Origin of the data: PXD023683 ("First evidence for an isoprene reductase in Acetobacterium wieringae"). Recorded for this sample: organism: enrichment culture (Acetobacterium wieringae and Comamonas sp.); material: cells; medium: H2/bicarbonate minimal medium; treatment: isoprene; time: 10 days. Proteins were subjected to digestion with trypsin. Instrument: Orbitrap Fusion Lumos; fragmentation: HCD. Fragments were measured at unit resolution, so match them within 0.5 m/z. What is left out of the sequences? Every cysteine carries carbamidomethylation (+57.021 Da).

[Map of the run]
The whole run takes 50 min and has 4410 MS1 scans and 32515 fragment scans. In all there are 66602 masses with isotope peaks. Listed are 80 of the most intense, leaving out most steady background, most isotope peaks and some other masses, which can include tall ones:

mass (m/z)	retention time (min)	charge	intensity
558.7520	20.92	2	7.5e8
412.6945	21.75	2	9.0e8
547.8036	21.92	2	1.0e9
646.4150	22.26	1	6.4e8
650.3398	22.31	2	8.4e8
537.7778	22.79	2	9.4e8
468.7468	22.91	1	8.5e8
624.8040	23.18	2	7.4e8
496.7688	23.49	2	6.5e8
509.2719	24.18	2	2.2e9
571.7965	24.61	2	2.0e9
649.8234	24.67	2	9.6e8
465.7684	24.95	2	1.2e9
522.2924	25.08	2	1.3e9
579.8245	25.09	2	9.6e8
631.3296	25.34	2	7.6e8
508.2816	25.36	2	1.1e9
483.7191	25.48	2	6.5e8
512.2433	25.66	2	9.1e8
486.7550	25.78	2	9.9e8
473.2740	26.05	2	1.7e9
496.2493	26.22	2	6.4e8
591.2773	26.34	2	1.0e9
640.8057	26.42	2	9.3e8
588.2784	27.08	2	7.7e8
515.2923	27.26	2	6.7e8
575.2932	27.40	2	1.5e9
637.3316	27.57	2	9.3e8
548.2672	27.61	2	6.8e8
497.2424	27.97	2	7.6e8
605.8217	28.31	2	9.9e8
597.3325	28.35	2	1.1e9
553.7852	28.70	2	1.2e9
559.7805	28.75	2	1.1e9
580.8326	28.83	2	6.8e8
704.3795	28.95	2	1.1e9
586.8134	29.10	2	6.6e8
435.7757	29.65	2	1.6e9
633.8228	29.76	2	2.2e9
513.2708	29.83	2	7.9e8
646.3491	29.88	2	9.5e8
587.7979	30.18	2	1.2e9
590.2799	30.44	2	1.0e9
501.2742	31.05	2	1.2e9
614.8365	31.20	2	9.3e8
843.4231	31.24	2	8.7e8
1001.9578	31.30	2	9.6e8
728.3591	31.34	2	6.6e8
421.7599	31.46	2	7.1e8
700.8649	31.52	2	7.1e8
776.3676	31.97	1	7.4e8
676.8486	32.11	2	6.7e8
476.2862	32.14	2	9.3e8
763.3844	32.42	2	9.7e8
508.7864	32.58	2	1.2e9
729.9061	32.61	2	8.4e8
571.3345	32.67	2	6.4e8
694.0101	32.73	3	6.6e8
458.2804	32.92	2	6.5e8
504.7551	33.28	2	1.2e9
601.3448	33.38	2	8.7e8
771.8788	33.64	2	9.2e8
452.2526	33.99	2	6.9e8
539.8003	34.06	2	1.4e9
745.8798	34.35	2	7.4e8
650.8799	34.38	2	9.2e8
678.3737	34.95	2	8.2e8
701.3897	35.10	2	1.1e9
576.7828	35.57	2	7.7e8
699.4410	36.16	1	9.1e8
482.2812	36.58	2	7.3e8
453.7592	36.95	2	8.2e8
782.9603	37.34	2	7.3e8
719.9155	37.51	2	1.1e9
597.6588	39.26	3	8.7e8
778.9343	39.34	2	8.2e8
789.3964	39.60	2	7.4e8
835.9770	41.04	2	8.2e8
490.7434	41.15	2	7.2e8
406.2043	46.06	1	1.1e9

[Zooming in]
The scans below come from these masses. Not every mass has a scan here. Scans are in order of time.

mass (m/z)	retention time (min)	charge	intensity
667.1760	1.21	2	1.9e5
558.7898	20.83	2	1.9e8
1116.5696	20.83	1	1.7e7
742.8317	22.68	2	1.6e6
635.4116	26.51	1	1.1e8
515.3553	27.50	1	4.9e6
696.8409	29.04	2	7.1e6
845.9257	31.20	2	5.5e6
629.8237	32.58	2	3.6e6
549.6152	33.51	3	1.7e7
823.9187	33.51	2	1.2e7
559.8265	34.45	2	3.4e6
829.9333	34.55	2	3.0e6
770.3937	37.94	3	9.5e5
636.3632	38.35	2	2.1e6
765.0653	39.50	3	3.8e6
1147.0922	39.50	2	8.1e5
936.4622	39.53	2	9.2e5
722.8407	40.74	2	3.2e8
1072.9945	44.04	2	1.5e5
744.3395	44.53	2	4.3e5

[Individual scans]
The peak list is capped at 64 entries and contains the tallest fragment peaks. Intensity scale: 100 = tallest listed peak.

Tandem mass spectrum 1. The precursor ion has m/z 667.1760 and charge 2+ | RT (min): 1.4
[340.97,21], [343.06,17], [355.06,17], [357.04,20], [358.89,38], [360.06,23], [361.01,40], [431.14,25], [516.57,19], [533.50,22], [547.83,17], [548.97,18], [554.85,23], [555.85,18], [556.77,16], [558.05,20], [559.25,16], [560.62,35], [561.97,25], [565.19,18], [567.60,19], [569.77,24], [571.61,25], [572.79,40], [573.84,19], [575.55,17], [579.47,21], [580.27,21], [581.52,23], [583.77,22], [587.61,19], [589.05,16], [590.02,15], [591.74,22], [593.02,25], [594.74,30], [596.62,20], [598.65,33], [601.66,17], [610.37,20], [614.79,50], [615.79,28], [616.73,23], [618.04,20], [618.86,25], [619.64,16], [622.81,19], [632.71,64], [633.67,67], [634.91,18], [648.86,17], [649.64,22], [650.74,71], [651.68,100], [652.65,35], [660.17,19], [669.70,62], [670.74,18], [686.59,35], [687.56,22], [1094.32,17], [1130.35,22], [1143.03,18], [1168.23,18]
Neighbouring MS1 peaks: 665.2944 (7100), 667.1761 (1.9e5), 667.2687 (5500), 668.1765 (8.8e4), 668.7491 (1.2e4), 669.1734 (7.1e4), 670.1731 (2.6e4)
Ion assignments: -
Candidates: no confident match

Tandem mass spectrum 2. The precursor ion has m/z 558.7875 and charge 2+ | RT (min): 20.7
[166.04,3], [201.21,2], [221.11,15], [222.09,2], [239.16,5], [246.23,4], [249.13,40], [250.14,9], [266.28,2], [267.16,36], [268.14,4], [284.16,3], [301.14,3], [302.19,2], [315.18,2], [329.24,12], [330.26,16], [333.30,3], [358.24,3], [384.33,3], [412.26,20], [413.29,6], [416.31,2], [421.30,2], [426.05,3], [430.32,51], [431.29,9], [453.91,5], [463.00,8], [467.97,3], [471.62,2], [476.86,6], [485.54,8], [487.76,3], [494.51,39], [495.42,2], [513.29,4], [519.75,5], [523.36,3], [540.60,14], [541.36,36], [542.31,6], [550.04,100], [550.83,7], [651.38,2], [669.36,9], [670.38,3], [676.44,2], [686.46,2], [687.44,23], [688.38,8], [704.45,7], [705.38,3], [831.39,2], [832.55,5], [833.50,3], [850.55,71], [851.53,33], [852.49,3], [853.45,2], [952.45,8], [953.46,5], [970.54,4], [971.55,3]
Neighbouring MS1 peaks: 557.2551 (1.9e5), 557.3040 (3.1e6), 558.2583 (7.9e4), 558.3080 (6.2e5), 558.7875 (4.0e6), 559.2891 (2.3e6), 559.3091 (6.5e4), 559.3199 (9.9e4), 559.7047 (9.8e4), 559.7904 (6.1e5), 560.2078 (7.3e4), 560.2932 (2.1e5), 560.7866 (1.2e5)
Ion assignments:
* 239.16 = a2
* 246.23 = y2
* 249.13 = b2-H2O
* 267.16 = b2
* 315.18 = y3-H2O
* 333.30 = y3
* 412.26 = b3-H2O
* 430.32 = y4
* 431.29 = y4 iso1
* 485.54 = y8-H2O++
* 494.51 = y8++
* 541.36 = b4-H2O or y5-NH3
* 550.04 = p-H2O++
* 669.36 = b5-H2O
* 687.44 = y6
* 688.38 = y6 iso1
* 832.55 = y7-H2O
* 850.55 = y7
* 851.53 = y7 iso1
* 952.45 = b8-H2O
Candidates:
1. EHYEKPSVK - 0.99

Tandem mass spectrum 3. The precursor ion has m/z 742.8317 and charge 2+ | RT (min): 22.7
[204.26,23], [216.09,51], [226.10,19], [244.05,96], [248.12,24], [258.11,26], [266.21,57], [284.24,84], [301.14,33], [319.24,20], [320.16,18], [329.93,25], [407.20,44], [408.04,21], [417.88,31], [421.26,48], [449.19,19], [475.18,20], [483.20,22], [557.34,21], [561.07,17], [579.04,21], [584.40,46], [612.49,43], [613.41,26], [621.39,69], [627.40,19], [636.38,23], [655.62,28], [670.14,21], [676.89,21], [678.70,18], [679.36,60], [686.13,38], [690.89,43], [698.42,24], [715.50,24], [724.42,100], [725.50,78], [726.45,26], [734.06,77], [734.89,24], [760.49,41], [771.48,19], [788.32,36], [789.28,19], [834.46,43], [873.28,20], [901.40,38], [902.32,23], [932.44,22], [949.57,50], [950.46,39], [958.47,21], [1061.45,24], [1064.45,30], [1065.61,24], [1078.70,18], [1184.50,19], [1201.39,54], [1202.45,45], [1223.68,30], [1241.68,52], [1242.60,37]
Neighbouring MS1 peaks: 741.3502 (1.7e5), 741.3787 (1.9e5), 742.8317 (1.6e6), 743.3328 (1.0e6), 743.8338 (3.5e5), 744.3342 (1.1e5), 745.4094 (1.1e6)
Ion assignments:
* 216.09 = a2
* 226.10 = b2-H2O
* 244.05 = b2
* 266.21 = y2-H2O
* 284.24 = y2
* 407.20 = b3
* 417.88 = y6++
* 421.26 = y3
* 475.18 = y7++
* 584.40 = y4
* 621.39 = y9++
* 686.13 = y10++
* 734.06 = p-H2O++
* 788.32 = b6
* 789.28 = b6 iso1
* 834.46 = y6
* 901.40 = b7
* 902.32 = b7 iso1
* 932.44 = y7-NH3
* 949.57 = y7
* 1064.45 = b8
* 1065.61 = b8 iso1
* 1184.50 = b9-NH3
* 1201.39 = b9
* 1202.45 = b9 iso1
* 1241.68 = y9
* 1242.60 = y9 iso1
Candidates:
1. NEYEDHIYHHK - 0.99

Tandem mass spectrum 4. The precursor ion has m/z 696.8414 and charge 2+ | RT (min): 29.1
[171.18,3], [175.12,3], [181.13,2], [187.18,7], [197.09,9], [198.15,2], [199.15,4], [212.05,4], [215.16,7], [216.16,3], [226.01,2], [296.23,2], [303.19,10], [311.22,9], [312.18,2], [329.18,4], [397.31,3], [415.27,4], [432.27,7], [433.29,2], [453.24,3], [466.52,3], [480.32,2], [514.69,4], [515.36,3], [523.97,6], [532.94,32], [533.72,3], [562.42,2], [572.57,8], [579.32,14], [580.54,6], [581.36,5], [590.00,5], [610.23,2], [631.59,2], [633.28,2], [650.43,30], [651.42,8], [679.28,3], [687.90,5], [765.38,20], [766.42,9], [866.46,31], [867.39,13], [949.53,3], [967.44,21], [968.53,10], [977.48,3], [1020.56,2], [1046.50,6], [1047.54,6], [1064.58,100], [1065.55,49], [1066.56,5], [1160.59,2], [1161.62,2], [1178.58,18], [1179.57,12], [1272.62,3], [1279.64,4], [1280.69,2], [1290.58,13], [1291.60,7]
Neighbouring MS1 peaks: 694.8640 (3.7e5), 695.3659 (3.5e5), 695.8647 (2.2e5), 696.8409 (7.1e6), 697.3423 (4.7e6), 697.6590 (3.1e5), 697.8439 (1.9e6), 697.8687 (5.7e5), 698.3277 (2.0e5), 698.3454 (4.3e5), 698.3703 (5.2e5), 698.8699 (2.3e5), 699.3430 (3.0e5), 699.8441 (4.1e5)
Ion assignments:
* 175.12 = y1
* 187.18 = a2
* 197.09 = b2-H2O
* 215.16 = b2
* 303.19 = y2
* 311.22 = b3-H2O
* 329.18 = b3
* 415.27 = y3-NH3
* 432.27 = y3
* 433.29 = y3 iso1
* 532.94 = y9++
* 579.32 = y4
* 590.00 = y10++
* 633.28 = y5-NH3
* 650.43 = y5
* 651.42 = y5 iso1
* 687.90 = p-H2O++
* 765.38 = y6
* 766.42 = y6 iso1
* 866.46 = y7
* 867.39 = y7 iso1
* 949.53 = y8-H2O
* 967.44 = y8
* 968.53 = y8 iso1
* 1046.50 = y9-H2O
* 1064.58 = y9
* 1065.55 = y9 iso1
* 1160.59 = y10-H2O
* 1161.62 = y10-NH3
* 1178.58 = y10
* 1179.57 = y10 iso1
* 1279.64 = y11
* 1280.69 = y11 iso1
Candidates:
1. LTNPTTDAFEQR - 0.99

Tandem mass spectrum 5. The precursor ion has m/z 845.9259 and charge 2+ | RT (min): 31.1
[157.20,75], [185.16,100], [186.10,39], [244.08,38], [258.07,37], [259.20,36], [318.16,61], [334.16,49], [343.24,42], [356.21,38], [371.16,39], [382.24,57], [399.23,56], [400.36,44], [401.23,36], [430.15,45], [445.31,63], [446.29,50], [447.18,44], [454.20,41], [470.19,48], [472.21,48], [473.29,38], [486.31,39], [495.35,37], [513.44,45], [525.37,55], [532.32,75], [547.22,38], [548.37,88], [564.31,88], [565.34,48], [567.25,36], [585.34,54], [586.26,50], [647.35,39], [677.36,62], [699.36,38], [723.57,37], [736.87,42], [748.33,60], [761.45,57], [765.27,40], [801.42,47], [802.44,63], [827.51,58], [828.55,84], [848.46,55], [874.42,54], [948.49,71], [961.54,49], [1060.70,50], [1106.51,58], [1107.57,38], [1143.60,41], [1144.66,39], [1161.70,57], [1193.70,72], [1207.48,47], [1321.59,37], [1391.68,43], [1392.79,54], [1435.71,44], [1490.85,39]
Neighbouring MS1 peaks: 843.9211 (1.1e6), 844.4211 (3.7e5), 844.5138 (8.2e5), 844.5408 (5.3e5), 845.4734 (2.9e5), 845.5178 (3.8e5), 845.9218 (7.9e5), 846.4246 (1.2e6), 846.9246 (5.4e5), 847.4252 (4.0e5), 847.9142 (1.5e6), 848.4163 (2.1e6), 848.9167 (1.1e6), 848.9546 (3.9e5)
Ion assignments:
* 157.20 = a2
* 185.16 = b2
* 318.16 = y3
* 564.31 = y5
* 585.34 = b8
* 677.36 = y6
* 748.33 = y7
* 948.49 = y9
* 1106.51 = y11
* 1107.57 = y11 iso1
* 1193.70 = y12
* 1321.59 = y14
* 1435.71 = y16
Candidates:
1. AIAGGGASSATVAIMDNGK - 0.99

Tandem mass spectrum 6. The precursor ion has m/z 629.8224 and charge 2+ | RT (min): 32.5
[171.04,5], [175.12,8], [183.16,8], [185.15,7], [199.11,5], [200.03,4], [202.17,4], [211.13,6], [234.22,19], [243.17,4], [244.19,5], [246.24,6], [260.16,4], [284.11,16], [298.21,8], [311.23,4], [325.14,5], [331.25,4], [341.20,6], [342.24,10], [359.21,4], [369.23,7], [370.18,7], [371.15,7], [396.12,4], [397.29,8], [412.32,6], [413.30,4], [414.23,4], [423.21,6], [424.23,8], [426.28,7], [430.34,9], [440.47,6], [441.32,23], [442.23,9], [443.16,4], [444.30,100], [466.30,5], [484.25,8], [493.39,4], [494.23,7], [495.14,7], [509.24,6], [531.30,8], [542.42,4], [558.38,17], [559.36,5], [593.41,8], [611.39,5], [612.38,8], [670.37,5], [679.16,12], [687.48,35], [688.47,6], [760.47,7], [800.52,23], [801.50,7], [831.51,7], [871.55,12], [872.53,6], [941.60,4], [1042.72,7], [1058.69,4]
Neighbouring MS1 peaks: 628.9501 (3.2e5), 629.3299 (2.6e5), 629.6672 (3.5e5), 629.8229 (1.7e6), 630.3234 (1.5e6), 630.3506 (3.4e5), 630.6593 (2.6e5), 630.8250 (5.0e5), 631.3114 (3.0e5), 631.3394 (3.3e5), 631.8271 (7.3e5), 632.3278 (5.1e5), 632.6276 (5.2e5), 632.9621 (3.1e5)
Ion assignments:
* 175.12 = y1
* 199.11 = b2-H2O
* 342.24 = y3-NH3
* 359.21 = y3
* 412.32 = y4-H2O
* 430.34 = y4
* 441.32 = b5-H2O
* 484.25 = y9-H2O++
* 493.39 = y9++
* 558.38 = y5
* 559.36 = y5 iso1
* 670.37 = y6-NH3
* 687.48 = y6
* 688.47 = y6 iso1
* 800.52 = y7
* 871.55 = y8
* 1042.72 = y10
Candidates:
1. ESGNALEQALAR - 0.99

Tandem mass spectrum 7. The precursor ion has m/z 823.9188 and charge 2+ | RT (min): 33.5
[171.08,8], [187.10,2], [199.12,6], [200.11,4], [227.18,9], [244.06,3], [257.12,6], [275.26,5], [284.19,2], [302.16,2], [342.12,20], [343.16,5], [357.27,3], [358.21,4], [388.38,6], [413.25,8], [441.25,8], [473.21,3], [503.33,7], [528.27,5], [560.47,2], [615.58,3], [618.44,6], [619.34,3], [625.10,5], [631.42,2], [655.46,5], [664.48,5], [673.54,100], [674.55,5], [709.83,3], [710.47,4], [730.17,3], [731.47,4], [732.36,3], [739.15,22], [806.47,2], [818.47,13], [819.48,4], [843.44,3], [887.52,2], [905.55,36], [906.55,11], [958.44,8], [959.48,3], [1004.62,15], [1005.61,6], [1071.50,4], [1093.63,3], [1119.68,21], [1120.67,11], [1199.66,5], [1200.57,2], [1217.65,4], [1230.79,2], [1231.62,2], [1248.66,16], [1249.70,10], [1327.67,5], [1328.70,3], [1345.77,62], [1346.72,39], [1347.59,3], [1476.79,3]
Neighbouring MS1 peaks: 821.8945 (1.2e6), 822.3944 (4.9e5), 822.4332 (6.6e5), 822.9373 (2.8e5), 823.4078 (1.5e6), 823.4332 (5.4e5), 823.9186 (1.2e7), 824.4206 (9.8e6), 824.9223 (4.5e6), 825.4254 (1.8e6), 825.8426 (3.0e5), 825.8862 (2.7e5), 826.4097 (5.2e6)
Ion assignments:
* 171.08 = b2
* 275.26 = y2
* 284.19 = b3-H2O
* 302.16 = b3
* 388.38 = y3
* 503.33 = y4
* 528.27 = b5
* 560.47 = y10++
* 618.44 = y5
* 619.34 = y5 iso1
* 673.54 = y12++
* 731.47 = y6
* 739.15 = y13++
* 818.47 = y7
* 819.48 = y7 iso1
* 887.52 = y8-H2O
* 905.55 = y8
* 906.55 = y8 iso1
* 1004.62 = y9
* 1005.61 = y9 iso1
* 1119.68 = y10
* 1120.67 = y10 iso1
* 1230.79 = y11-H2O
* 1248.66 = y11
* 1249.70 = y11 iso1
* 1327.67 = y12-H2O
* 1345.77 = y12
* 1346.72 = y12 iso1
* 1476.79 = y13
Candidates:
1. GLMPEDVSSLDDLKK - 0.99

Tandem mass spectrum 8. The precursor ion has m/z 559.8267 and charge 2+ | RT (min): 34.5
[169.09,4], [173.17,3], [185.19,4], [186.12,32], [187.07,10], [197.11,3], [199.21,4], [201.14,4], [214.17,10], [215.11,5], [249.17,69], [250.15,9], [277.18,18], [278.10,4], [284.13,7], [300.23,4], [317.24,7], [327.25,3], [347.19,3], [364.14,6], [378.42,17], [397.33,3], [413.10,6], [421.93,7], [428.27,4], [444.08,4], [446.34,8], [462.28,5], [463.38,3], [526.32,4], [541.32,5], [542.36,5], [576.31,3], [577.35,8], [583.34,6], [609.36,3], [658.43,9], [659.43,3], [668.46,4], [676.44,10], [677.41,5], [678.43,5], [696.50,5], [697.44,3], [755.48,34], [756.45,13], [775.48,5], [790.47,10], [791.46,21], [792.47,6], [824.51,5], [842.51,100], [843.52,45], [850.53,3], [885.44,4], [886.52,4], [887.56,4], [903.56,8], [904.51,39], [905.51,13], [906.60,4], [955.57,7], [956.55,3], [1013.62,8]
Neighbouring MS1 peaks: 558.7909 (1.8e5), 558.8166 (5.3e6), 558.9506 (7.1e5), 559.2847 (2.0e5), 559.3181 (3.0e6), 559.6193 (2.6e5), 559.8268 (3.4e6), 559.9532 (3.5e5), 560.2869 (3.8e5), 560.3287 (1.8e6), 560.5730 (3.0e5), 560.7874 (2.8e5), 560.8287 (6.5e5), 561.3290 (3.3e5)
Ion assignments:
* 249.17 = a2
* 277.18 = b2
* 300.23 = y3-NH3
* 317.24 = y3
* 364.14 = b3
* 378.42 = y7++
* 428.27 = y4-H2O
* 446.34 = y4
* 541.32 = y5-H2O
* 658.43 = y6
* 659.43 = y6 iso1
* 755.48 = y7
* 756.45 = y7 iso1
* 824.51 = y8-H2O
* 842.51 = y8
* 843.52 = y8 iso1
* 955.57 = y9
* 956.55 = y9 iso1
Candidates:
1. YISPVIEGLK - 0.90

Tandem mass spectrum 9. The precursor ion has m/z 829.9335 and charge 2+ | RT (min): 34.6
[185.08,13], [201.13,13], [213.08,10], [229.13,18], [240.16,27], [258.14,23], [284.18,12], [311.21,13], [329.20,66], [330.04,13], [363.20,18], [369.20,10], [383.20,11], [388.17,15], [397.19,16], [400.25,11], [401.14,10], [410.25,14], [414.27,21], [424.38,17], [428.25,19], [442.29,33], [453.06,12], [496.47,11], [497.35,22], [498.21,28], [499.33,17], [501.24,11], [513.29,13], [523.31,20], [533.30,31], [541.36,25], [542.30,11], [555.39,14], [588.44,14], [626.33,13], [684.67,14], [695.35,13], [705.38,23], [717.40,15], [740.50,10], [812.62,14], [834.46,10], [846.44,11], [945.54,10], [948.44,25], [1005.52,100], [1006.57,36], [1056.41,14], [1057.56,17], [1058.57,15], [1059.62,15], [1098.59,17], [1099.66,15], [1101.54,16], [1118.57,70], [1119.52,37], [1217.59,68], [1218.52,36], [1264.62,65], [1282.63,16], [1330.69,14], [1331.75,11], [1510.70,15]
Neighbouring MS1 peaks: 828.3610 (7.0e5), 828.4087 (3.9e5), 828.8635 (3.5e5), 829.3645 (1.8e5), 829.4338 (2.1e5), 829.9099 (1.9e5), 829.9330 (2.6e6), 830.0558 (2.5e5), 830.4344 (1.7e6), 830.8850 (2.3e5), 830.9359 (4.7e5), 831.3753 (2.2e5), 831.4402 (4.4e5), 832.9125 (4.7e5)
Ion assignments:
* 240.16 = b3-H2O
* 258.14 = b3
* 311.21 = b4-H2O
* 329.20 = b4
* 363.20 = y3
* 414.27 = a5
* 442.29 = b5
* 513.29 = a6
* 523.31 = b6-H2O
* 533.30 = y5
* 541.36 = b6
* 542.30 = b6 iso1
* 705.38 = y7
* 834.46 = y8
* 948.44 = y9
* 1005.52 = y10
* 1006.57 = y10 iso1
* 1098.59 = a12
* 1101.54 = y11-NH3
* 1118.57 = y11
* 1119.52 = y11 iso1
* 1217.59 = y12
* 1218.52 = y12 iso1
* 1330.69 = y13
* 1331.75 = y13 iso1
Candidates:
1. GSLAIVIGNEGN(+0.98)GISEK - 0.95

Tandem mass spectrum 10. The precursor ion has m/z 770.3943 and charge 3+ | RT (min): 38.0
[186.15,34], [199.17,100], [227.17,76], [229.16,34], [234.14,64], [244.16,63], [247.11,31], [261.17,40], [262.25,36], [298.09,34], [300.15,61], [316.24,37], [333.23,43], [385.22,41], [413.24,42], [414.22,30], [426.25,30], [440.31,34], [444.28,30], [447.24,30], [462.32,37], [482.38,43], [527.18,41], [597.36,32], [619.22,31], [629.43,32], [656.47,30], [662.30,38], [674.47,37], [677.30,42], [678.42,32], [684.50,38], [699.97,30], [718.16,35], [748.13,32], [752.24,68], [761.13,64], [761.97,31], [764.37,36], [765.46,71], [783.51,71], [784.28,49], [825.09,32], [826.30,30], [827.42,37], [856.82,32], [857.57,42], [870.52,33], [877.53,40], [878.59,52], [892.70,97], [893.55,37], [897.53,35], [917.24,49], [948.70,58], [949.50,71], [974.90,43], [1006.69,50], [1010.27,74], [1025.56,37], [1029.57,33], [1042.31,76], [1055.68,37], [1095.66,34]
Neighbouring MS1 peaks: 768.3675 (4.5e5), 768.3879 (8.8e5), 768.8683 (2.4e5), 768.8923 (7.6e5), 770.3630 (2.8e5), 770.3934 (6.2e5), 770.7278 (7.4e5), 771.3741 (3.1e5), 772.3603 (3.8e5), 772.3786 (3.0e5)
Ion assignments:
* 199.17 = a2
* 227.17 = b2
* 234.14 = y2
* 333.23 = y3
* 413.24 = b4
* 462.32 = y4
* 597.36 = b6
* 656.47 = y6-H2O
* 674.47 = y6
* 761.13 = b14++
* 764.37 = p-H2O+++
* 783.51 = y14++
* 856.82 = y15++
* 892.70 = y16++
* 1006.69 = y18++
* 1042.31 = y19++
Candidates:
1. ILADLAM(+15.99)NDSNAFKDLVEVSK - 0.99

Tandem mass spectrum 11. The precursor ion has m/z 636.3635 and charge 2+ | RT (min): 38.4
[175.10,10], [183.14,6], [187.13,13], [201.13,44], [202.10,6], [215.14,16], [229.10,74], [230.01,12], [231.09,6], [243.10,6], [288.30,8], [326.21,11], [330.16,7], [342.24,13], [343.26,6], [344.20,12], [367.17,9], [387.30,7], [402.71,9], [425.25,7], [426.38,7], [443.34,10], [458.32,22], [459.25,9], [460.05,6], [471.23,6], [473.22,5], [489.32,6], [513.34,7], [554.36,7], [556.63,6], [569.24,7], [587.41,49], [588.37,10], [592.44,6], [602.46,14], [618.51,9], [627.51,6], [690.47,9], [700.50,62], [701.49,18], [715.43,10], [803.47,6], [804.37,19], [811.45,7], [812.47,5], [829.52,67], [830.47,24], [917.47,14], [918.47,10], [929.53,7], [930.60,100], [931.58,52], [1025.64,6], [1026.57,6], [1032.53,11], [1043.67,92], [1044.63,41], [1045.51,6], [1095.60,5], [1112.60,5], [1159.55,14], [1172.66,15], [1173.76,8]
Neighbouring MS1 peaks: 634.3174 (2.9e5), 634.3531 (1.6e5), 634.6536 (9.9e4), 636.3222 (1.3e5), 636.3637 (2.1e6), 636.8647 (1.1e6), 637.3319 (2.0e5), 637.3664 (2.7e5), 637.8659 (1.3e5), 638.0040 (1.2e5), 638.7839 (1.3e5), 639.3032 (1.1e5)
Ion assignments:
* 175.10 = y1
* 201.13 = a2
* 229.10 = b2
* 288.30 = y2
* 342.24 = b3
* 387.30 = y3
* 425.25 = b4-H2O
* 443.34 = b4
* 458.32 = y4
* 459.25 = y4 iso1
* 513.34 = y9-H2O++
* 554.36 = b5-H2O
* 587.41 = y5
* 588.37 = y5 iso1
* 627.51 = p-H2O++
* 700.50 = y6
* 701.49 = y6 iso1
* 811.45 = y7-H2O
* 829.52 = y7
* 830.47 = y7 iso1
* 930.60 = y8
* 931.58 = y8 iso1
* 1025.64 = y9-H2O
* 1043.67 = y9
* 1044.63 = y9 iso1
* 1172.66 = y10
* 1173.76 = y10 iso1
Candidates:
1. VELTEIEAVIR - 0.99

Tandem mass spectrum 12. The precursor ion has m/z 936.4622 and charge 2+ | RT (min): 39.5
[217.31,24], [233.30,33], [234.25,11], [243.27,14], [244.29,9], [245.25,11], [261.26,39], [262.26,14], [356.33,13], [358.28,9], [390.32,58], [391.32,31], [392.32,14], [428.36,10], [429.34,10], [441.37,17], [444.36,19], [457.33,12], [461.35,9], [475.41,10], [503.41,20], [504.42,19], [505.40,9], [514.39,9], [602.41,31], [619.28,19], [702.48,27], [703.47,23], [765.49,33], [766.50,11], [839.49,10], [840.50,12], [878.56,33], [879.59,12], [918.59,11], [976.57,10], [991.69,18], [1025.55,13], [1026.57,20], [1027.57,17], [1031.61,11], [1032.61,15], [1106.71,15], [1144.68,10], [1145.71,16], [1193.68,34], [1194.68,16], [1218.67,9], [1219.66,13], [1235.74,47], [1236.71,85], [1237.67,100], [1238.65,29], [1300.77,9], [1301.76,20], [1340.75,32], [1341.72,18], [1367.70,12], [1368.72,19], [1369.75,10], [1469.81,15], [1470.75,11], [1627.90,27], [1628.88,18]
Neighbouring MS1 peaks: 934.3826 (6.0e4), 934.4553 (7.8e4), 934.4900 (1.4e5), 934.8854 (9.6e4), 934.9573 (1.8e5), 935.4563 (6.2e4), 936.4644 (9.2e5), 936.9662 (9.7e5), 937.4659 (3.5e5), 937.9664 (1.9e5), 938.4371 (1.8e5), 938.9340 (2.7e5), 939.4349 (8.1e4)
Ion assignments:
* 217.31 = a2
* 245.25 = b2
* 444.36 = y4
* 514.39 = b5-H2O
* 602.41 = y6
* 765.49 = y7
* 878.56 = y8
* 879.59 = y8 iso1
* 976.57 = b9-H2O
* 991.69 = y9
* 1106.71 = y10
* 1193.68 = y11
* 1194.68 = y11 iso1
* 1340.75 = y12
* 1341.72 = y12 iso1
* 1469.81 = y13
* 1470.75 = y13 iso1
* 1627.90 = y15
* 1628.88 = y15 iso1
Candidates:
1. MIGTEFSDILYGTPTAR - 0.99

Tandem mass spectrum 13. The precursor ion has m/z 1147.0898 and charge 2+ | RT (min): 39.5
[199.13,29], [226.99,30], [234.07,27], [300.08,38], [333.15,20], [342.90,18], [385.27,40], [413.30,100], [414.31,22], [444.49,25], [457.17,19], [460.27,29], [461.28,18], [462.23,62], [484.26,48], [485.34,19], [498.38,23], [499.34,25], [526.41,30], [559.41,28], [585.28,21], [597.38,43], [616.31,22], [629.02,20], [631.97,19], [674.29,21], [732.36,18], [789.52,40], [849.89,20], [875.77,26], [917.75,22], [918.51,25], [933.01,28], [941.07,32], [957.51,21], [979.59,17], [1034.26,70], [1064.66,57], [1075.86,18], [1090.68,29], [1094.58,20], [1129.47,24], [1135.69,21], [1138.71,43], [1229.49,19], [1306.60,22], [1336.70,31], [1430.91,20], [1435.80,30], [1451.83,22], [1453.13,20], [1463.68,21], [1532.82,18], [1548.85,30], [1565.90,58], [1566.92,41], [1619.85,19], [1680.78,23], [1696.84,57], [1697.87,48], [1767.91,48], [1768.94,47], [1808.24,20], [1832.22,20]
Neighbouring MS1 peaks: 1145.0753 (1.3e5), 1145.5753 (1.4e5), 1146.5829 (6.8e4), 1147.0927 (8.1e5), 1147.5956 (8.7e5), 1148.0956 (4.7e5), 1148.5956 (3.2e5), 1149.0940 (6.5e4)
Against scan 10, this peptide measures about 16.00 Da lighter. The peaks in common include that scan's b4, b6, y2, y3 and y4. Moved by the same mass, divided by the ion's charge: scan 10's y19++ to 1034.26.
Ion assignments:
* 199.13 = a2
* 234.07 = y2
* 333.15 = y3
* 385.27 = a4
* 413.30 = b4
* 414.31 = b4 iso1
* 462.23 = y4
* 498.38 = a5
* 526.41 = b5
* 559.41 = y10-H2O++
* 597.38 = b6
* 789.52 = y7
* 917.75 = y8
* 941.07 = y17++
* 957.51 = b9
* 1034.26 = y19++
* 1064.66 = y9
* 1090.68 = y20++
* 1135.69 = y10
* 1229.49 = b12
* 1336.70 = y12
* 1451.83 = y13
* 1565.90 = y14
* 1566.92 = y14 iso1
* 1619.85 = b15
* 1696.84 = y15
* 1697.87 = y15 iso1
* 1767.91 = y16
* 1768.94 = y16 iso1
Candidates:
1. ILADLAMNDSNAFKDLVEVSK - 0.99

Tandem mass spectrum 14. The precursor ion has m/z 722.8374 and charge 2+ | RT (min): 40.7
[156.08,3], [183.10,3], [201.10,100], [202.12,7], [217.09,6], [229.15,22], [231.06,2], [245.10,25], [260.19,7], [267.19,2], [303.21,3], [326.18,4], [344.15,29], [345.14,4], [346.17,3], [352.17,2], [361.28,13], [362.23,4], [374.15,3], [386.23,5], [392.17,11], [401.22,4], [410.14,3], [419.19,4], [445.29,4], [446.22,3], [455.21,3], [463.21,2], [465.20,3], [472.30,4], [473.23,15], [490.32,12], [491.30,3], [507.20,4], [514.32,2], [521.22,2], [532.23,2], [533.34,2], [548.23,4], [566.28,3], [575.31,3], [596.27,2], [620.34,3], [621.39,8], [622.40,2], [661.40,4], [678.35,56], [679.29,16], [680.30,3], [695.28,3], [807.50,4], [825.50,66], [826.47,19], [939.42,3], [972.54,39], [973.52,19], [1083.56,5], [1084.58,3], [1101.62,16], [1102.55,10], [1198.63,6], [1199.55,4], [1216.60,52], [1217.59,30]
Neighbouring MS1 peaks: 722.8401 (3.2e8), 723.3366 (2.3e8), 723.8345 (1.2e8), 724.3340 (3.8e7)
Ion assignments:
* 201.10 = a2
* 229.15 = b2
* 260.19 = y2
* 326.18 = b3-H2O
* 344.15 = b3
* 361.28 = y3
* 362.23 = y3 iso1
* 445.29 = a4
* 455.21 = b4-H2O
* 472.30 = y4-H2O
* 473.23 = b4
* 490.32 = y4
* 491.30 = y4 iso1
* 620.34 = b5
* 621.39 = y5
* 622.40 = y5 iso1
* 661.40 = y6-NH3
* 678.35 = y6
* 679.29 = y6 iso1
* 807.50 = y7-H2O
* 825.50 = y7
* 826.47 = y7 iso1
* 972.54 = y8
* 973.52 = y8 iso1
* 1083.56 = y9-H2O
* 1101.62 = y9
* 1102.55 = y9 iso1
* 1198.63 = y10-H2O
* 1216.60 = y10
* 1217.59 = y10 iso1
Candidates:
1. DIDEFFGMETLK - 0.99

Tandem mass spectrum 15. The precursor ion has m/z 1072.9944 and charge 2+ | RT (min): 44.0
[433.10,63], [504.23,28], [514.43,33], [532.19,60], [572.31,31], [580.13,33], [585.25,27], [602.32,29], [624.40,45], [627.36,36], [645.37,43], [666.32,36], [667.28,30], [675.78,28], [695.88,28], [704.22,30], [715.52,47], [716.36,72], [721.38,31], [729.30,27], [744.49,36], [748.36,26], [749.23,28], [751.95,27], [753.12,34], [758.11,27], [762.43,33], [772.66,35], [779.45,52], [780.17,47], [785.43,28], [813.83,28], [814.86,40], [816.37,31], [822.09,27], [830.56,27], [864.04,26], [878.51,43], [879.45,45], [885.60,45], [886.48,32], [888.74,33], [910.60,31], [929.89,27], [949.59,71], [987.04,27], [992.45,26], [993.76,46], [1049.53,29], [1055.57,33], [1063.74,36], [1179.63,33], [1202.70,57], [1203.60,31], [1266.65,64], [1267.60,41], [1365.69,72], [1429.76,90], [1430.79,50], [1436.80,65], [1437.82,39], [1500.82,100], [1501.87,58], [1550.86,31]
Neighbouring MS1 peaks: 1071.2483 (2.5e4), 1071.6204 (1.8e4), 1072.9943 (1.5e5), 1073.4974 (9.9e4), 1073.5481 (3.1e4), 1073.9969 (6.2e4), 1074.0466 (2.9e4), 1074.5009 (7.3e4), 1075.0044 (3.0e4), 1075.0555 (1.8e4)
Ion assignments:
* 433.10 = b4
* 504.23 = a5
* 532.19 = b5
* 627.36 = b6-H2O
* 645.37 = b6
* 666.32 = y5
* 715.52 = y12++
* 716.36 = b7
* 779.45 = y6
* 878.51 = y7
* 879.45 = b8
* 949.59 = y8
* 1179.63 = y10
* 1266.65 = y11
* 1429.76 = y12
* 1430.79 = y12 iso1
* 1500.82 = y13
* 1501.87 = y13 iso1
Candidates:
1. SDDDVIAYSMVAVLTEM(+15.99)NR - 0.99

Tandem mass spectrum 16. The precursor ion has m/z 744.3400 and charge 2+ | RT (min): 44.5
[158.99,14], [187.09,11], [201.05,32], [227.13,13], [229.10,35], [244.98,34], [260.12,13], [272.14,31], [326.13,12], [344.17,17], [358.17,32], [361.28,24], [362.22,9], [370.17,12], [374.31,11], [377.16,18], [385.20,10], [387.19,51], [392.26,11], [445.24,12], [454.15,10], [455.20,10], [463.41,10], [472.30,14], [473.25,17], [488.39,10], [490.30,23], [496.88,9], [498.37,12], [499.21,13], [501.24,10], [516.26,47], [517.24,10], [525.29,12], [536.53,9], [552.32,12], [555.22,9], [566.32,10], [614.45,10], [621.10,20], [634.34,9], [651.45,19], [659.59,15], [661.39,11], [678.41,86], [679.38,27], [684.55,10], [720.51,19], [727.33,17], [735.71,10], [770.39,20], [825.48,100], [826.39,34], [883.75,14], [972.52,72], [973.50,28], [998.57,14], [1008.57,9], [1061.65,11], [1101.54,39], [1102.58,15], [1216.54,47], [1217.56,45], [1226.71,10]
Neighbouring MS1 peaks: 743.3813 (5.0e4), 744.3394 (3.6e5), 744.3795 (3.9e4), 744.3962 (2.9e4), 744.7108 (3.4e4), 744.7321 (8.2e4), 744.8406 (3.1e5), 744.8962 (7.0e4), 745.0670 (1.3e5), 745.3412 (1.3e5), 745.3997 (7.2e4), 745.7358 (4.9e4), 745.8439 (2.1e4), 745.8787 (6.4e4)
Relative to scan 14, the neutral mass is about 43.01 Da heavier. Shared peaks include scan 14's y2, y3, y4, y6, y7, y8, y9 and y10. Shifted by that mass: scan 14's b2 to 272.14, b3 to 387.19, b4 to 516.26.
Ion assignments:
* 158.99 = b1
* 260.12 = y2
* 272.14 = b2
* 361.28 = y3
* 387.19 = b3
* 472.30 = y4-H2O
* 473.25 = y4-NH3
* 490.30 = y4
* 516.26 = b4
* 517.24 = b4 iso1
* 661.39 = y6-NH3
* 678.41 = y6
* 679.38 = y6 iso1
* 825.48 = y7
* 826.39 = y7 iso1
* 972.52 = y8
* 973.50 = y8 iso1
* 998.57 = b8
* 1101.54 = y9
* 1102.58 = y9 iso1
* 1216.54 = y10
* 1217.56 = y10 iso1
Candidates:
1. (+43.01)-DIDEFFGMETLK - 0.90

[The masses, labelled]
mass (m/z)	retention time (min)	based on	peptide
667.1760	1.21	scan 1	not assigned
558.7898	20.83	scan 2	EHYEKPSVK
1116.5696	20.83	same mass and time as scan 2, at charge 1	EHYEKPSVK
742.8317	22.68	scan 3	NEYEDHIYHHK
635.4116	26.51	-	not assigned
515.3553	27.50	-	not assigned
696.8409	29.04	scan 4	LTNPTTDAFEQR
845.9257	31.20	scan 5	AIAGGGASSATVAIMDNGK
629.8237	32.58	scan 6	ESGNALEQALAR
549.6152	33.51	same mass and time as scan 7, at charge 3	GLMPEDVSSLDDLKK
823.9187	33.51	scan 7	GLMPEDVSSLDDLKK
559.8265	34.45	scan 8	YISPVIEGLK
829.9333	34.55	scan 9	GSLAIVIGNEGN(+0.98)GISEK
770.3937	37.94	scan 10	ILADLAM(+15.99)NDSNAFKDLVEVSK
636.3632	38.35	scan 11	VELTEIEAVIR
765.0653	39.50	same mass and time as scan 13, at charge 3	ILADLAMNDSNAFKDLVEVSK
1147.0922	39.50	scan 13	ILADLAMNDSNAFKDLVEVSK
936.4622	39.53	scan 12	MIGTEFSDILYGTPTAR
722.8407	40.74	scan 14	DIDEFFGMETLK
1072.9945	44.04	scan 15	SDDDVIAYSMVAVLTEM(+15.99)NR
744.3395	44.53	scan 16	(+43.01)-DIDEFFGMETLK